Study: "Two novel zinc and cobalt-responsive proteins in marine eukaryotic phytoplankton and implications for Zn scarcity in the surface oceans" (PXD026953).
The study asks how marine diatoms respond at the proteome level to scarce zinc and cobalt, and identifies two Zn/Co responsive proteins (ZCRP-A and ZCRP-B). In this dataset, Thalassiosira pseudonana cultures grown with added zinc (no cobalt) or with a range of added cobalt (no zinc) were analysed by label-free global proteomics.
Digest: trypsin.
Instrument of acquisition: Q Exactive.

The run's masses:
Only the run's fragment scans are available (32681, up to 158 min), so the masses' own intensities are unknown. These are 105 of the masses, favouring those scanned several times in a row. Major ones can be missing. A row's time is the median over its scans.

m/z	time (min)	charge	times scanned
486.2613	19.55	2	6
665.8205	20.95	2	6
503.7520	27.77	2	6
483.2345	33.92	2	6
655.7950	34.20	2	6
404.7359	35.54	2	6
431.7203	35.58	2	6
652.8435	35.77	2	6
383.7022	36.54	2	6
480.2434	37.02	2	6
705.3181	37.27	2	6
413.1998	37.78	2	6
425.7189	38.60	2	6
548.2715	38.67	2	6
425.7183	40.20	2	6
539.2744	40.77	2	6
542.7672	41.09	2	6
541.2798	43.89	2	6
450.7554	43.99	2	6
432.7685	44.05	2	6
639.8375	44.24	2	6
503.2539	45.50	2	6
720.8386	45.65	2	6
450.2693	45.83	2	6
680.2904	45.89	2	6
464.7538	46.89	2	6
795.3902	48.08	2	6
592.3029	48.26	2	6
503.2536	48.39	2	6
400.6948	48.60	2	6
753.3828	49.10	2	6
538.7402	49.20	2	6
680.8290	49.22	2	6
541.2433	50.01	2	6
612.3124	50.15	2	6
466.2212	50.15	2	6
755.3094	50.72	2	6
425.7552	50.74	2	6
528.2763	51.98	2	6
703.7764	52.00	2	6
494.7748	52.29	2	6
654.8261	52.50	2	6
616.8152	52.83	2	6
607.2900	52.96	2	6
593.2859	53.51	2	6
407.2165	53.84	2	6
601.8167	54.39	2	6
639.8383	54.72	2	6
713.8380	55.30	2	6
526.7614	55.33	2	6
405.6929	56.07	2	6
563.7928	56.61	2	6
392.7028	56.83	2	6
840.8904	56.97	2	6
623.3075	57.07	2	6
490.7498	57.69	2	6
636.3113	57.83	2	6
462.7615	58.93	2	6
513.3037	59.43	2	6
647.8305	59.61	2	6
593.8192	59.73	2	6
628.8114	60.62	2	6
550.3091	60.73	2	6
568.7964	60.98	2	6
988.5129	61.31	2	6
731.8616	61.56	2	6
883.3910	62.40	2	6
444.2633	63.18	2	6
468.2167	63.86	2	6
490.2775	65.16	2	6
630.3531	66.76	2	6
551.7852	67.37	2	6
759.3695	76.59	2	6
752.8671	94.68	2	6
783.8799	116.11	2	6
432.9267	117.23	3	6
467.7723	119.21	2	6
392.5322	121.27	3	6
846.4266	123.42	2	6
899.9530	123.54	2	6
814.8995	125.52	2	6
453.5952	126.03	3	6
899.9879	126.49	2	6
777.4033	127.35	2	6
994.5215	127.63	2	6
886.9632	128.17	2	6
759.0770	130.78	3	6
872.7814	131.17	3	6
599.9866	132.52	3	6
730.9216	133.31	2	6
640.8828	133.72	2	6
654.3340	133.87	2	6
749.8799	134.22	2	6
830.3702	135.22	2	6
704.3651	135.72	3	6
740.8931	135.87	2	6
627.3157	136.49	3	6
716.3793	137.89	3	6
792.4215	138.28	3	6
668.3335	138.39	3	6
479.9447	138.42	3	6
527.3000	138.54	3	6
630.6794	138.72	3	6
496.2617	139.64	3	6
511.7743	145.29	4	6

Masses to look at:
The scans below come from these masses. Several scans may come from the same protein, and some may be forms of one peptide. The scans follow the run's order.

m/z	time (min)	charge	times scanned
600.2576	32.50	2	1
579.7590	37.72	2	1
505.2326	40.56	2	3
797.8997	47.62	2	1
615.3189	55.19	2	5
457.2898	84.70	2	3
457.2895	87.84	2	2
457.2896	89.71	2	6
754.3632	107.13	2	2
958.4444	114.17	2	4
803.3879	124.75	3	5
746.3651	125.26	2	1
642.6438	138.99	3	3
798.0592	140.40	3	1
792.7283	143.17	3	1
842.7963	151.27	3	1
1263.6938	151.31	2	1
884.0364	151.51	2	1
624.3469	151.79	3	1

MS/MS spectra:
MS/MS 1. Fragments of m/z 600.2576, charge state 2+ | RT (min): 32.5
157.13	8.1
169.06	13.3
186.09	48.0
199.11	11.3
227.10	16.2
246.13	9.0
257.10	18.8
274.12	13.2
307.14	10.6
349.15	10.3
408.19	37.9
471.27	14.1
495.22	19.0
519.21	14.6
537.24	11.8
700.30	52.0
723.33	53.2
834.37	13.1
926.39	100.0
Proposed peptide: IC(+57.02)PEYETC(+57.02)K
Probability: 0.99
Source protein: Uncharacterized protein (THAPSDRAFT_20671, B8BQ00, Thalassiosira pseudonana)
Marked peaks:
926.39 → y7
700.30 → y5
408.19 → y3
227.10 → internal PE
519.21 → internal PEYE
274.12 → b2
537.24 → y4
199.11 → internal PE-CO
307.14 → y2
246.13 → a2

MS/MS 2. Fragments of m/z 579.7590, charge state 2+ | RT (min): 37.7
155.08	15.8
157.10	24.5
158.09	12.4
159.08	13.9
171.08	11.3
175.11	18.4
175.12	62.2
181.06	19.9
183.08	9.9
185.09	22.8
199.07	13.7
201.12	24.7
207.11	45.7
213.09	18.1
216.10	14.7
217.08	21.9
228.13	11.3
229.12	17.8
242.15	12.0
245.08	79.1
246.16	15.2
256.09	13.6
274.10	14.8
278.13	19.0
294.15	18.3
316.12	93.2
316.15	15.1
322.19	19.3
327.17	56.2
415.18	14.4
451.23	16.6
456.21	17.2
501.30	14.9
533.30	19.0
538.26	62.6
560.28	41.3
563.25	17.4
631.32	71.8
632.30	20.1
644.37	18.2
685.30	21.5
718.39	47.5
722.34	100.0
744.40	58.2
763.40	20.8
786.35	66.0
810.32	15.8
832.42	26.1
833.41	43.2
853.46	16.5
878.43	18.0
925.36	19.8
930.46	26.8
Proposed peptide: ESGVTM(+15.99)SEFR
Probability: 0.99
Source protein: Uncharacterized protein (THAPSDRAFT_22315, B8BZM6, Thalassiosira pseudonana)
Marked peaks:
722.34 → y6-CH4SO
786.35 → y6
538.26 → y4
175.12 → y1
217.08 → b2
685.30 → y5
322.19 → y2
878.43 → y8-CH4SO
456.21 → b5-H2O
451.23 → y3
274.10 → b3
199.07 → b2-H2O
256.09 → b3-H2O
158.09 → y1-NH3

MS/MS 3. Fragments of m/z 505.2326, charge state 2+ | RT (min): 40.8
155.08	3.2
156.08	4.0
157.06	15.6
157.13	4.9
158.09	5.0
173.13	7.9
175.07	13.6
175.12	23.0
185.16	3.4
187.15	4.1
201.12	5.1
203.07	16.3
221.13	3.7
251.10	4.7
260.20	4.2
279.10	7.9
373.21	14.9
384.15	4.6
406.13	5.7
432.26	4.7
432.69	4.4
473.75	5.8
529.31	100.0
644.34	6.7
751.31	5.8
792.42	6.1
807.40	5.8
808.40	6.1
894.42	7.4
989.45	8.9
Proposed peptide: SDYDPSGLR
Probability: 0.99
Source protein: Uncharacterized protein (THAPSDRAFT_3418, B8BXR1, Thalassiosira pseudonana)
Marked peaks:
529.31 → y5
175.12 → y1
203.07 → b2
175.07 → a2
279.10 → internal DY
644.34 → y6
808.40 → y7 13C
807.40 → y7
158.09 → y1-NH3
432.26 → y4
251.10 → internal DY-CO

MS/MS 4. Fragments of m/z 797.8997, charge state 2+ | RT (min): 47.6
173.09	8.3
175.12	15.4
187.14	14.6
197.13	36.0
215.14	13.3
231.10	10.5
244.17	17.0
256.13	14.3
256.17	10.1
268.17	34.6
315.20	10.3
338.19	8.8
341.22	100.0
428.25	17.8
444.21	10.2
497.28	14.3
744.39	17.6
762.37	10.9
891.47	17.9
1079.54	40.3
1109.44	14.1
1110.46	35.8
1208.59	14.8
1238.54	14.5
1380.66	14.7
Proposed peptide: ITATESTFSQTSPPK
Probability: 0.99
Source protein: PA domain-containing protein (THAPS_23616, B5YNU1, Thalassiosira pseudonana)
Marked peaks:
341.22 → y3
1079.54 → y10
197.13 → b2-H2O
268.17 → b3-H2O
891.47 → y8
428.25 → y4
744.39 → y7
244.17 → y2
1208.59 → y11
1380.66 → y13
187.14 → a2
215.14 → b2
231.10 → internal TE
173.09 → internal TA

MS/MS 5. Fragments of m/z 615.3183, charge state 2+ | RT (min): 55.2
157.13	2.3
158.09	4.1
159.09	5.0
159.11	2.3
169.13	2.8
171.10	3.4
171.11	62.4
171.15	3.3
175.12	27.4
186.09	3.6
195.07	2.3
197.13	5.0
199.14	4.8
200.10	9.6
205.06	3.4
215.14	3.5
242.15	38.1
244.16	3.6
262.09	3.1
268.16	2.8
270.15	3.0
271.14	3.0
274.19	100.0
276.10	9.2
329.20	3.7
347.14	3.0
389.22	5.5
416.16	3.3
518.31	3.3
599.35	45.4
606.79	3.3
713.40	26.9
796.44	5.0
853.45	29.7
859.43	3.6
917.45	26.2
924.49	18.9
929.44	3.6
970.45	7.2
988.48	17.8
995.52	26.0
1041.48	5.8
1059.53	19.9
Proposed peptide: AVAAGM(+15.99)NPLDVR
Probability: 0.99
Source protein: Mitochondrial chaperonin (HSP60, B5YLQ5, Thalassiosira pseudonana)
Marked peaks:
274.19 → y2
171.11 → b2
599.35 → y5
242.15 → b3
853.45 → y8-CH4SO
175.12 → y1
713.40 → y6
917.45 → y8
995.52 → y10-CH4SO
1059.53 → y10
924.49 → y9-CH4SO
988.48 → y9
200.10 → internal AAG
276.10 → internal AGM(+15.99)
389.22 → y3
796.44 → y7-CH4SO
158.09 → y1-NH3
205.06 → internal GM(+15.99)
416.16 → internal GM(+15.99)NP
262.09 → internal M(+15.99)N
347.14 → internal AAGM(+15.99)

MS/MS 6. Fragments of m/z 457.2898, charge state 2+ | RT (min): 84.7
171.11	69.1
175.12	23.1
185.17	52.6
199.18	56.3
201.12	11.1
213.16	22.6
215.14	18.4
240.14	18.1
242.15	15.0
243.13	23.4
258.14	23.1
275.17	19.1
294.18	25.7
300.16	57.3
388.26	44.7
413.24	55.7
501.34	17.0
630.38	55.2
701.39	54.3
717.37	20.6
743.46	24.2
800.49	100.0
Proposed peptide: IGIEIIQK
Probability: 0.99
Source protein: Mitochondrial chaperonin (HSP60, B5YLQ5, Thalassiosira pseudonana)
Marked peaks:
800.49 → y7
171.11 → b2
300.16 → internal GIE
413.24 → b4
630.38 → y5
388.26 → y3
743.46 → y6
243.13 → internal IE
258.14 → y2-NH3
275.17 → y2
215.14 → internal IE-CO
501.34 → y4
242.15 → internal IQ

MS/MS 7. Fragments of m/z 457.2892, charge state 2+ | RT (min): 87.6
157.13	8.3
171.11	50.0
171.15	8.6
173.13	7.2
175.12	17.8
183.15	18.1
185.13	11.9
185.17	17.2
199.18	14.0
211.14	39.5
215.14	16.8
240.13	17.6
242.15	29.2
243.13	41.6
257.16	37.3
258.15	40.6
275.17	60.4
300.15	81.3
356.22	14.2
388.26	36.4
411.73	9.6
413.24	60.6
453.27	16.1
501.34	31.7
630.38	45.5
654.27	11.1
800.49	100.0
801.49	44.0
Same precursor as scan 6, but 3 min later. Shared peaks include that scan's b2, b4, y2, y3, y4, y5 and y7.
Proposed peptide: IGIEIIQK
Probability: 0.99
Source protein: Mitochondrial chaperonin (HSP60, B5YLQ5, Thalassiosira pseudonana)
Marked peaks:
800.49 → y7
300.15 → internal GIE
413.24 → b4
275.17 → y2
171.11 → b2
630.38 → y5
243.13 → internal IE
258.15 → y2-NH3
257.16 → y2-H2O
388.26 → y3
501.34 → y4
242.15 → internal IQ
215.14 → internal IE-CO
356.22 → internal IEI

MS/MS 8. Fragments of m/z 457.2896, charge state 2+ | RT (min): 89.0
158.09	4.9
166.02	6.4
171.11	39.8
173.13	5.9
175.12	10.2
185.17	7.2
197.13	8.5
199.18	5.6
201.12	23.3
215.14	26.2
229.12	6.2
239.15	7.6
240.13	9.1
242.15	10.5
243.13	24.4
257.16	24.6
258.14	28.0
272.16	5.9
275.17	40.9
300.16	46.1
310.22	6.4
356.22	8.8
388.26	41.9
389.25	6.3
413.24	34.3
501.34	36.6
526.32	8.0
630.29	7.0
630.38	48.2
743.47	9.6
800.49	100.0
The same precursor as scan 6, but 4 min later. Recurring here: scan 6's b2, b4, y2, y3, y4, y5, y6 and y7.
Proposed peptide: IGIEIIQK
Probability: 0.95
Source protein: Mitochondrial chaperonin (HSP60, B5YLQ5, Thalassiosira pseudonana)
Marked peaks:
800.49 → y7
630.38 → y5
300.16 → internal GIE
388.26 → y3
275.17 → y2
171.11 → b2
501.34 → y4
413.24 → b4
258.14 → y2-NH3
215.14 → internal IE-CO
257.16 → y2-H2O
243.13 → internal IE
242.15 → internal IQ
743.47 → y6
356.22 → internal IEI
526.32 → b5

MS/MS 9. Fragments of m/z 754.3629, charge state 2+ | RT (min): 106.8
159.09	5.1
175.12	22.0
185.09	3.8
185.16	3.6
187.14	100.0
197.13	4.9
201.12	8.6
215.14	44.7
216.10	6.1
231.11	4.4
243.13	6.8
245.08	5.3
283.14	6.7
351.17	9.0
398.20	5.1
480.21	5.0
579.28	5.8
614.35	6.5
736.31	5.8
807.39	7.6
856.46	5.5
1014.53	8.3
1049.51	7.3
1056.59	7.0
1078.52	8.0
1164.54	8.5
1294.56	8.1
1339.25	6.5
Proposed peptide: TIEDELEVVEGM(+15.99)K
Probability: 0.99
Source protein: Mitochondrial chaperonin (HSP60, B5YLQ5, Thalassiosira pseudonana)
Marked peaks:
187.14 → a2
215.14 → b2
351.17 → y3
1164.54 → y10
807.39 → y7
1049.51 → y9
243.13 → internal IE
614.35 → y6-CH4SO
579.28 → y5
245.08 → internal ED
480.21 → y4
197.13 → b2-H2O

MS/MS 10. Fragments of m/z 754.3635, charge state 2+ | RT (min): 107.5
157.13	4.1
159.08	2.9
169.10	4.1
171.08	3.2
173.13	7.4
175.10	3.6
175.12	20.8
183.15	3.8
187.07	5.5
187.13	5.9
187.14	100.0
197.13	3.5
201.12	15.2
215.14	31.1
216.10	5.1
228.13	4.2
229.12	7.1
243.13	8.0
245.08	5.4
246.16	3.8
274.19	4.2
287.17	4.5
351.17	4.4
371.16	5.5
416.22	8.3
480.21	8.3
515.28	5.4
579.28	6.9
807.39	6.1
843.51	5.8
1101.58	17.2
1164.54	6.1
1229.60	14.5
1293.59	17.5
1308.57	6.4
Same precursor as scan 9. The peaks in common include that scan's b2, y3, y4, y5, y7 and y10.
Proposed peptide: TIEDELEVVEGM(+15.99)K
Probability: 0.99
Source protein: Mitochondrial chaperonin (HSP60, B5YLQ5, Thalassiosira pseudonana)
Marked peaks:
187.14 → a2
215.14 → b2
1293.59 → y11
201.12 → internal EV-CO
1229.60 → y11-CH4SO
480.21 → y4
416.22 → y4-CH4SO
243.13 → internal IE
229.12 → internal EV
579.28 → y5
807.39 → y7
1164.54 → y10
187.07 → internal EG
245.08 → internal ED
287.17 → y3-CH4SO
351.17 → y3
197.13 → b2-H2O
159.08 → internal EG-CO

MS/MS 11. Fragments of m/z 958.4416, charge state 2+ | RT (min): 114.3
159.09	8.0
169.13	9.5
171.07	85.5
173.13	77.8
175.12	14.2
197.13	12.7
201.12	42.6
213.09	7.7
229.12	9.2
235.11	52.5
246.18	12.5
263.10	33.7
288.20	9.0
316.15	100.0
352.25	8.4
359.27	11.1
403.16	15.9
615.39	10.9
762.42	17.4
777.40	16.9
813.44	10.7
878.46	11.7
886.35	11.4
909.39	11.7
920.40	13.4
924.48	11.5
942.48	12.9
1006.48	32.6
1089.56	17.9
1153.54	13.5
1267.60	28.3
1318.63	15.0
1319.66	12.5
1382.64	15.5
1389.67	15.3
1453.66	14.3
Proposed peptide: SIDFADNFEDM(+15.99)GAQLVK
Probability: 0.99
Source protein: Mitochondrial chaperonin (HSP60, B5YLQ5, Thalassiosira pseudonana)
Marked peaks:
316.15 → b3
173.13 → a2
235.11 → internal DF-CO
201.12 → b2
263.10 → internal DF
1006.48 → y9
1267.60 → y11
1089.56 → y10-CH4SO
762.42 → y7
1382.64 → y12
1389.67 → y13-CH4SO
1318.63 → y12-CH4SO
1453.66 → y13
1153.54 → y10
246.18 → y2
359.27 → y3
615.39 → y6
813.44 → y8-CH4SO
229.12 → internal ID

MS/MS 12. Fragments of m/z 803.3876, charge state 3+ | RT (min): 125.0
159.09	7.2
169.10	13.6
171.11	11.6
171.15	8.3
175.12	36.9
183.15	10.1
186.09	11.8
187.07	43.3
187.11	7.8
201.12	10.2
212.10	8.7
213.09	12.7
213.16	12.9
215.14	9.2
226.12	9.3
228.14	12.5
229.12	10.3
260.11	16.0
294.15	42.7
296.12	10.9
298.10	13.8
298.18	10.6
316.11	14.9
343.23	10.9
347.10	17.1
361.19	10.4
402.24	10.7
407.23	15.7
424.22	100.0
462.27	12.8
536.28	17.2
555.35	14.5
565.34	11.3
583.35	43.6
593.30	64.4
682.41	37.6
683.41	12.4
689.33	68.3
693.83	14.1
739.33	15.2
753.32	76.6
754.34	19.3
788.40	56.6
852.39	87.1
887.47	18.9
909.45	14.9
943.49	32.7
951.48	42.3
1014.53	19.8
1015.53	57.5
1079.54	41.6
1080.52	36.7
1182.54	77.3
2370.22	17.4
Proposed peptide: APLSTIVM(+15.99)NAGEEGAVVC(+57.02)GELM(+15.99)K
Probability: 0.99
Source protein: Mitochondrial chaperonin (HSP60, B5YLQ5, Thalassiosira pseudonana)
Marked peaks:
852.39 → y7
753.32 → y6
689.33 → y6-CH4SO
593.30 → y5
1015.53 → y10-CH4SO
788.40 → y7-CH4SO
583.35 → b6
294.15 → y2
951.48 → y8
1079.54 → y10
682.41 → b7
943.49 → b9
1014.53 → b10
887.47 → y8-CH4SO
536.28 → y4
347.10 → internal C(+57.02)GE
407.23 → y3
316.11 → internal GEE
555.35 → a6
298.10 → internal GEE-H2O
169.10 → b2
228.14 → internal GAV
565.34 → b6-H2O
343.23 → y3-CH4SO
298.18 → internal PLS

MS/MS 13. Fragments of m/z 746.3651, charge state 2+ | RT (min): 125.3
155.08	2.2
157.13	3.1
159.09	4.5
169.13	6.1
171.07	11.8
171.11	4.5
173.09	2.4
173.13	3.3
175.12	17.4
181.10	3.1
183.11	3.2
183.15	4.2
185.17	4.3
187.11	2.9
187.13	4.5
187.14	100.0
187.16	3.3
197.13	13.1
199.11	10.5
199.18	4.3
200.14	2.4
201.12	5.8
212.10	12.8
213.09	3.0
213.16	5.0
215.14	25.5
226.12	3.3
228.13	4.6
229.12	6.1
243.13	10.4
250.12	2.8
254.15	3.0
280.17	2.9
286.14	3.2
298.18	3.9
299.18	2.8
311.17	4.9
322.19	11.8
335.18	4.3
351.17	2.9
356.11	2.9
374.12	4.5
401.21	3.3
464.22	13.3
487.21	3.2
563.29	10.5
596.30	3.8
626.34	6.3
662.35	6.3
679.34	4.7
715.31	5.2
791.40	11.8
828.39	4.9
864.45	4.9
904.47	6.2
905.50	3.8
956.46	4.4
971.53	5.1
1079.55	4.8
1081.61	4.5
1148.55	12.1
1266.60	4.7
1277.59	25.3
Relative to scan 9, the neutral mass is about 16.00 Da lighter. Recurring here: scan 9's b2. Moved by the same mass: scan 9's y3 to 335.18, y4 to 464.22, y5 to 563.29, y7 to 791.40, y10 to 1148.55.
Proposed peptide: TIEDELEVVEGMK
Probability: 0.99
Source protein: Mitochondrial chaperonin (HSP60, B5YLQ5, Thalassiosira pseudonana)
Marked peaks:
187.14 → a2
215.14 → b2
1277.59 → y11
464.22 → y4
197.13 → b2-H2O
1148.55 → y10
791.40 → y7
563.29 → y5
243.13 → internal IE
662.35 → y6
904.47 → y8
229.12 → internal EV
201.12 → internal EV-CO
374.12 → internal EDE
335.18 → y3
487.21 → internal IEDE
286.14 → internal VEG
356.11 → internal EDE-H2O

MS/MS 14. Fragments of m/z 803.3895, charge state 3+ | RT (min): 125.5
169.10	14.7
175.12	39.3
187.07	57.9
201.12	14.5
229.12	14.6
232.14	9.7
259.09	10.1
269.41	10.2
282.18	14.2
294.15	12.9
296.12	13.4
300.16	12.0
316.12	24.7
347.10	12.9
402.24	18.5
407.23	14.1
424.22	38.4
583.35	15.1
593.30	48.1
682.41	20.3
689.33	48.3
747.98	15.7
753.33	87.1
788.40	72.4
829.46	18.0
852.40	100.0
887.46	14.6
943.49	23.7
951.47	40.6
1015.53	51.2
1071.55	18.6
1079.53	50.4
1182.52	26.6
Same precursor as scan 12 and at about the same time. Recurring here: scan 12's b9, y2, y3, y5, y6, y7, y8 and y10.
Proposed peptide: APLSTIVM(+15.99)NAGEEGAVVC(+57.02)GELM(+15.99)K
Probability: 0.99
Source protein: Mitochondrial chaperonin (HSP60, B5YLQ5, Thalassiosira pseudonana)
Marked peaks:
852.40 → y7
753.33 → y6
788.40 → y7-CH4SO
187.07 → internal GE
1015.53 → y10-CH4SO
1079.53 → y10
689.33 → y6-CH4SO
593.30 → y5
951.47 → y8
316.12 → internal GEE
943.49 → b9
682.41 → b7
1071.55 → b11
829.46 → b8
583.35 → b6
169.10 → b2
887.46 → y8-CH4SO
201.12 → internal LS
282.18 → b3
407.23 → y3
294.15 → y2
347.10 → internal C(+57.02)GE
300.16 → internal GEL
259.09 → internal EE

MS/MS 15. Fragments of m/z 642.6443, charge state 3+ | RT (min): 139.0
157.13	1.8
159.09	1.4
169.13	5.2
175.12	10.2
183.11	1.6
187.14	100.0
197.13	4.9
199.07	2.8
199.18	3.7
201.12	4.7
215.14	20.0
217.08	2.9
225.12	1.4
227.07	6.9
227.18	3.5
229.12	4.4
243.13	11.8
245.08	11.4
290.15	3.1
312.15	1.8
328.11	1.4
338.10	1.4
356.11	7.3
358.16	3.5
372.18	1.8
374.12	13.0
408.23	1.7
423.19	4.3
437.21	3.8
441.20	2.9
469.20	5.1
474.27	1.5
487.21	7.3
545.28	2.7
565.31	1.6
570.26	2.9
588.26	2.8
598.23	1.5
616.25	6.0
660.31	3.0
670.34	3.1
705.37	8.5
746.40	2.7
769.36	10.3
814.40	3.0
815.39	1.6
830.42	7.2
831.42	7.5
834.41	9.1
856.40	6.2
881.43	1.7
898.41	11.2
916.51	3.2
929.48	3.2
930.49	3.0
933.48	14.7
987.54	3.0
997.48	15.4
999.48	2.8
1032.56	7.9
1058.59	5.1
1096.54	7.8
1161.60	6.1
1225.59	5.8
Relative to scan 10, this peptide measures about 418.20 Da heavier. The peaks in common include scan 10's b2. Moved by the same mass: scan 10's y3 to 769.36 (y6 here), y4 to 898.41 (y7 here), y5 to 997.48 (y8 here), y7 to 1225.59 (y10 here).
Proposed peptide: TIEDELEVVEGM(+15.99)KFDR
Probability: 0.99
Source protein: Mitochondrial chaperonin (HSP60, B5YLQ5, Thalassiosira pseudonana)
Marked peaks:
187.14 → a2
215.14 → b2
997.48 → y8
933.48 → y8-CH4SO
374.12 → internal EDE
243.13 → internal IE
245.08 → internal ED
898.41 → y7
769.36 → y6
175.12 → y1
834.41 → y7-CH4SO
705.37 → y6-CH4SO
1096.54 → y9
356.11 → internal EDE-H2O
487.21 → internal IEDE
227.07 → internal ED-H2O
856.40 → y14++
1161.60 → y10-CH4SO
1225.59 → y10
197.13 → b2-H2O
201.12 → internal EV-CO
229.12 → internal EV
437.21 → y3
358.16 → internal IED
290.15 → y2
441.20 → b4-H2O
217.08 → internal ED-CO
588.26 → b5
372.18 → internal ELE
565.31 → y4
225.12 → internal IE-H2O

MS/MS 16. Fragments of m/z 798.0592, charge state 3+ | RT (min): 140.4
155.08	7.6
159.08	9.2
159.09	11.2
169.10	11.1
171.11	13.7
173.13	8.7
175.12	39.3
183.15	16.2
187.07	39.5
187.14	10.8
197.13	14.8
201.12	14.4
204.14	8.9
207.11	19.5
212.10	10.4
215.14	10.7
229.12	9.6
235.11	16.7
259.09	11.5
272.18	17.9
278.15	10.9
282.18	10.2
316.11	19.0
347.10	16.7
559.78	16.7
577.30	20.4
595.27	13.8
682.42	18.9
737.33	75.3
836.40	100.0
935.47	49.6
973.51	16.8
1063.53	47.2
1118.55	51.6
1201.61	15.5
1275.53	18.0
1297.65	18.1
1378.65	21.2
Against scan 12, the neutral mass is about 15.99 Da lighter. The peaks in common include that scan's b2 and b7. Shifted by that mass: scan 12's y5 to 577.30, y6 to 737.33, y7 to 836.40, y8 to 935.47, y10 to 1063.53.
Proposed peptide: APLSTIVM(+15.99)NAGEEGAVVC(+57.02)GELMK
Probability: 0.90
Source protein: Mitochondrial chaperonin (HSP60, B5YLQ5, Thalassiosira pseudonana)
Marked peaks:
836.40 → y7
737.33 → y6
935.47 → y8
1063.53 → y10
187.07 → internal GE
1378.65 → y13
577.30 → y5
316.11 → internal GEE
682.42 → b7
347.10 → internal C(+57.02)GE
197.13 → internal TI-H2O
201.12 → internal LS
171.11 → internal AV
259.09 → internal EE
169.10 → b2
278.15 → y2
187.14 → internal TI-CO
215.14 → internal TI
282.18 → b3
159.08 → internal GE-CO
173.13 → internal LS-CO

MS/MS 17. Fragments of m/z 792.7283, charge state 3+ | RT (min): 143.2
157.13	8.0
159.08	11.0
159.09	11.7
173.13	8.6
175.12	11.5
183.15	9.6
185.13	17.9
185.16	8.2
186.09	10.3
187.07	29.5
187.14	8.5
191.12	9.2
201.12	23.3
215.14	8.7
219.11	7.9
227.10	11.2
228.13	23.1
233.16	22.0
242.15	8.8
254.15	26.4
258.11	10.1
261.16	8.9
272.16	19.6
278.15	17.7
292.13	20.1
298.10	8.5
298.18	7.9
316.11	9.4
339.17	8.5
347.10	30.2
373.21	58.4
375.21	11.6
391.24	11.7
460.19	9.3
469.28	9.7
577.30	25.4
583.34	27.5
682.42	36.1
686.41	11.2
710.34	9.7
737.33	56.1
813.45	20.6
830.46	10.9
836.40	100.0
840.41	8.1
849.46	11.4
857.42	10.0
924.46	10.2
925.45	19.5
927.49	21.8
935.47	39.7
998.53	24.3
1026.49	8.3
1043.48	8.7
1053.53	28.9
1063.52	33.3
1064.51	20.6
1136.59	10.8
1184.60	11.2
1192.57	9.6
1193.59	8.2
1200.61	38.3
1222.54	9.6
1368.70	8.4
Against scan 16, the neutral mass is about 15.99 Da lighter. Shared peaks include scan 16's b7, y2, y5, y6, y7, y8 and y10.
Proposed peptide: APLSTIVMNAGEEGAVVC(+57.02)GELMK
Probability: 0.98
Source protein: Mitochondrial chaperonin (HSP60, B5YLQ5, Thalassiosira pseudonana)
Marked peaks:
836.40 → y7
737.33 → y6
935.47 → y8
682.42 → b7
1063.52 → y10
347.10 → internal C(+57.02)GE
583.34 → b6
577.30 → y5
998.53 → b10
228.13 → internal GAV
927.49 → b9
813.45 → b8
278.15 → y2
391.24 → y3
1184.60 → b12
258.11 → internal AGE
1192.57 → y11
316.11 → internal GEE
460.19 → internal C(+57.02)GEL
298.10 → internal GEE-H2O
298.18 → internal PLS

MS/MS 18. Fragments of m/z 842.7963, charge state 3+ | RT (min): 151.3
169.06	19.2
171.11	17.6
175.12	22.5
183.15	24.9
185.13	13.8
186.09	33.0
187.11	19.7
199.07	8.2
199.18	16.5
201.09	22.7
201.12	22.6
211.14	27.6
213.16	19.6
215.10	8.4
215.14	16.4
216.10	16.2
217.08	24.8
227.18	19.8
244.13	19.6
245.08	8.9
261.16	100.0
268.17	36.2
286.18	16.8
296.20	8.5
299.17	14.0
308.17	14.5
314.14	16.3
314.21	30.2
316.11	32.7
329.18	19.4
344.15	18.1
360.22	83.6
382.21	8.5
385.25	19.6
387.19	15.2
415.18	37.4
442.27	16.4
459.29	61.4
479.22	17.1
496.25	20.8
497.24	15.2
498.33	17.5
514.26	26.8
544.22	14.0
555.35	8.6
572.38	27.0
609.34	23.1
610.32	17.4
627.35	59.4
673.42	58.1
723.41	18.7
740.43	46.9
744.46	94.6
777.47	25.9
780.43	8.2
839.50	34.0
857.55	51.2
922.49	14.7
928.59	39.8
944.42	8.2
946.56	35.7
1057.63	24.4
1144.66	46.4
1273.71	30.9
Proposed peptide: GQQSLLIVAEDVESEALATLVVNK
Probability: 0.99
Source protein: Mitochondrial chaperonin (HSP60, B5YLQ5, Thalassiosira pseudonana)
Marked peaks:
261.16 → y2
744.46 → y7
360.22 → y3
459.29 → y4
627.35 → b6
673.42 → y6
857.55 → y8
740.43 → b7
1144.66 → y11
928.59 → y9
415.18 → internal VAED
268.17 → internal LAT-H2O
839.50 → b8
186.09 → b2
316.11 → internal AED
1273.71 → y12
314.21 → internal SLL
572.38 → y5
514.26 → b5
217.08 → internal ES
1057.63 → y10
609.34 → b6-H2O
201.09 → internal AE
201.12 → internal SL
496.25 → b5-H2O
227.18 → internal LL
187.11 → internal DV-CO
213.16 → internal IV
244.13 → y2-NH3
385.25 → internal ATLV
329.18 → internal QSL
169.06 → b2-NH3
723.41 → b7-NH3
344.15 → internal EDV
171.11 → internal VA
610.32 → b6-NH3
286.18 → internal LAT
199.18 → internal LL-CO
442.27 → y4-NH3
215.14 → internal TL
314.14 → b3
216.10 → internal QS
497.24 → b5-NH3
185.13 → internal AL
245.08 → internal ED
555.35 → y5-NH3
296.20 → internal SLL-H2O
215.10 → internal DV
199.07 → internal ES-H2O

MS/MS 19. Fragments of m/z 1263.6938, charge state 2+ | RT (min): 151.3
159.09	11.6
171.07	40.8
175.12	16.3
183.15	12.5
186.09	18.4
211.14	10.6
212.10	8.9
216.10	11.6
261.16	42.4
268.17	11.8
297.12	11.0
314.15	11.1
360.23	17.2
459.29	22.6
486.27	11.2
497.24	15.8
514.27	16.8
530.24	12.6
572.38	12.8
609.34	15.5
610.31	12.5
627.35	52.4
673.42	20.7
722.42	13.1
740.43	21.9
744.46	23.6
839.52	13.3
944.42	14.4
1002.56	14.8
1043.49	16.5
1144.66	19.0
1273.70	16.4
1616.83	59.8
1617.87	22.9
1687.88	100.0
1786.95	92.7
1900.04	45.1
The same neutral mass as scan 18, at another charge and at about the same time. Recurring here: scan 18's y2, y3, y4, y5, y6, y7, y11 and y12.
Proposed peptide: GQQSLLIVAEDVESEALATLVVNK
Probability: 0.99
Source protein: Mitochondrial chaperonin (HSP60, B5YLQ5, Thalassiosira pseudonana)
Marked peaks:
1687.88 → y16
1786.95 → y17
1616.83 → y15
627.35 → b6
1900.04 → y18
261.16 → y2
744.46 → y7
459.29 → y4
740.43 → b7
673.42 → y6
1144.66 → y11
186.09 → b2
360.23 → y3
514.27 → b5
1273.70 → y12
497.24 → b5-NH3
609.34 → b6-H2O
722.42 → b7-H2O
572.38 → y5
610.31 → b6-NH3
216.10 → internal QS
486.27 → a5
314.15 → b3
297.12 → b3-NH3

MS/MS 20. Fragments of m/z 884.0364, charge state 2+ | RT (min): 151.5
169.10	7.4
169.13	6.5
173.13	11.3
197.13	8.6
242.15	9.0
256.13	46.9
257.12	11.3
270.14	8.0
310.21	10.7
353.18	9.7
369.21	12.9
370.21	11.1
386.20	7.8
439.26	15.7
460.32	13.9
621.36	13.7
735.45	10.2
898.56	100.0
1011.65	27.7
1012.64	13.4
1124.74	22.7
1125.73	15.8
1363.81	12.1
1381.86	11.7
Proposed peptide: VSSIQQLIPVLESIIK
Probability: 0.90
Source protein: Mitochondrial chaperonin (HSP60, B5YLQ5, Thalassiosira pseudonana)
Marked peaks:
898.56 → y8
256.13 → b3-H2O
1011.65 → y9
1124.74 → y10
439.26 → internal PVLE
460.32 → y4
369.21 → b4-H2O
1363.81 → y12-NH3
257.12 → internal QQ
310.21 → internal IPV
242.15 → internal IQ
197.13 → internal PV
169.10 → b2-H2O
169.13 → internal PV-CO

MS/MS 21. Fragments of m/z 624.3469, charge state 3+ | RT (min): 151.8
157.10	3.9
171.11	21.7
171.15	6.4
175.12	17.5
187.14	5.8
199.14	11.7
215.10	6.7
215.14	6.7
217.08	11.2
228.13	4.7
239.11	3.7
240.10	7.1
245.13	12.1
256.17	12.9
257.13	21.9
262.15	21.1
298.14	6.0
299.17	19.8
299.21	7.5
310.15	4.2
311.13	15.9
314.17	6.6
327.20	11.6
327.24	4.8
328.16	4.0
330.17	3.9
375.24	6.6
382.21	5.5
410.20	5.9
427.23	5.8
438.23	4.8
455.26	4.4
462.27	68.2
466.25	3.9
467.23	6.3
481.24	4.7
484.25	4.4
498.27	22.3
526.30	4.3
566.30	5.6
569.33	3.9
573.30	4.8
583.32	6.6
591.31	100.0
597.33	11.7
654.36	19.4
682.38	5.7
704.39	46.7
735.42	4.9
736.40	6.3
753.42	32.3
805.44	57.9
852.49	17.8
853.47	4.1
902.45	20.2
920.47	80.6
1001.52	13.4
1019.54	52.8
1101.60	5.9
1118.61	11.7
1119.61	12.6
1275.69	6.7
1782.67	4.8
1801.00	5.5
Proposed peptide: GIQQAVGVVVDTLESISR
Probability: 0.99
Source protein: Mitochondrial chaperonin (HSP60, B5YLQ5, Thalassiosira pseudonana)
Marked peaks:
591.31 → y5
920.47 → y8
462.27 → y4
805.44 → y7
1019.54 → y9
704.39 → y6
753.42 → b8
498.27 → b5
257.13 → internal QQ
171.11 → b2
262.15 → y2
902.45 → y8-H2O
299.17 → b3
654.36 → b7
852.49 → b9
175.12 → y1
1001.52 → y9-H2O
256.17 → internal VGV
1119.61 → y10 13C
245.13 → y2-NH3
597.33 → b6
1118.61 → y10
199.14 → internal VV
327.20 → internal AVGV
217.08 → internal DT
215.10 → internal VD
215.14 → internal TL
375.24 → y3
314.17 → internal VVD
171.15 → internal VV-CO
736.40 → b8-NH3
410.20 → b4-NH3
187.14 → internal TL-CO
427.23 → b4
735.42 → b8-H2O
573.30 → y5-H2O
481.24 → b5-NH3
228.13 → internal AVG
328.16 → internal QQA
157.10 → internal VG
330.17 → internal DTL

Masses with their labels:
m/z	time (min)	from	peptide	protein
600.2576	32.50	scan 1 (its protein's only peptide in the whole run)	IC(+57.02)PEYETC(+57.02)K	Uncharacterized protein (B8BQ00) (rests on one peptide)
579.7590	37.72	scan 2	ESGVTM(+15.99)SEFR	Uncharacterized protein (B8BZM6)
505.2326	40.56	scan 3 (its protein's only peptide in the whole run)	SDYDPSGLR	Uncharacterized protein (B8BXR1) (rests on one peptide)
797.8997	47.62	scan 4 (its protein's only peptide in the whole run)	ITATESTFSQTSPPK	PA domain-containing protein (B5YNU1) (rests on one peptide)
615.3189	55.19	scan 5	AVAAGM(+15.99)NPLDVR	HSP60
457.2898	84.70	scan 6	IGIEIIQK	HSP60
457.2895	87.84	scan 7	IGIEIIQK	HSP60
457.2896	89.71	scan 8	IGIEIIQK	HSP60
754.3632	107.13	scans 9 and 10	TIEDELEVVEGM(+15.99)K	HSP60
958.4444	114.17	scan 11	SIDFADNFEDM(+15.99)GAQLVK	HSP60
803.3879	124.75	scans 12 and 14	APLSTIVM(+15.99)NAGEEGAVVC(+57.02)GELM(+15.99)K	HSP60
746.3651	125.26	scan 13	TIEDELEVVEGMK	HSP60
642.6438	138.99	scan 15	TIEDELEVVEGM(+15.99)KFDR	HSP60
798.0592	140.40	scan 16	APLSTIVM(+15.99)NAGEEGAVVC(+57.02)GELMK	HSP60
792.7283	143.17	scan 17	APLSTIVMNAGEEGAVVC(+57.02)GELMK	HSP60
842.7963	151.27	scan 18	GQQSLLIVAEDVESEALATLVVNK	HSP60
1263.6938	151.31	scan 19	GQQSLLIVAEDVESEALATLVVNK	HSP60
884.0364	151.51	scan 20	VSSIQQLIPVLESIIK	HSP60
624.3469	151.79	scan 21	GIQQAVGVVVDTLESISR	HSP60

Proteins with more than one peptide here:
- Scans 5, 6, 7, 8, 9, 10, 11, 12, 13, 14, 15, 16, 17, 18, 19, 20 and 21: 9 peptides of Mitochondrial chaperonin (HSP60, B5YLQ5, Thalassiosira pseudonana). These scans cover residues 60-76, 107-118, 120-137, 183-198, 228-267, 441-448 and 452-474 of its 557 residues.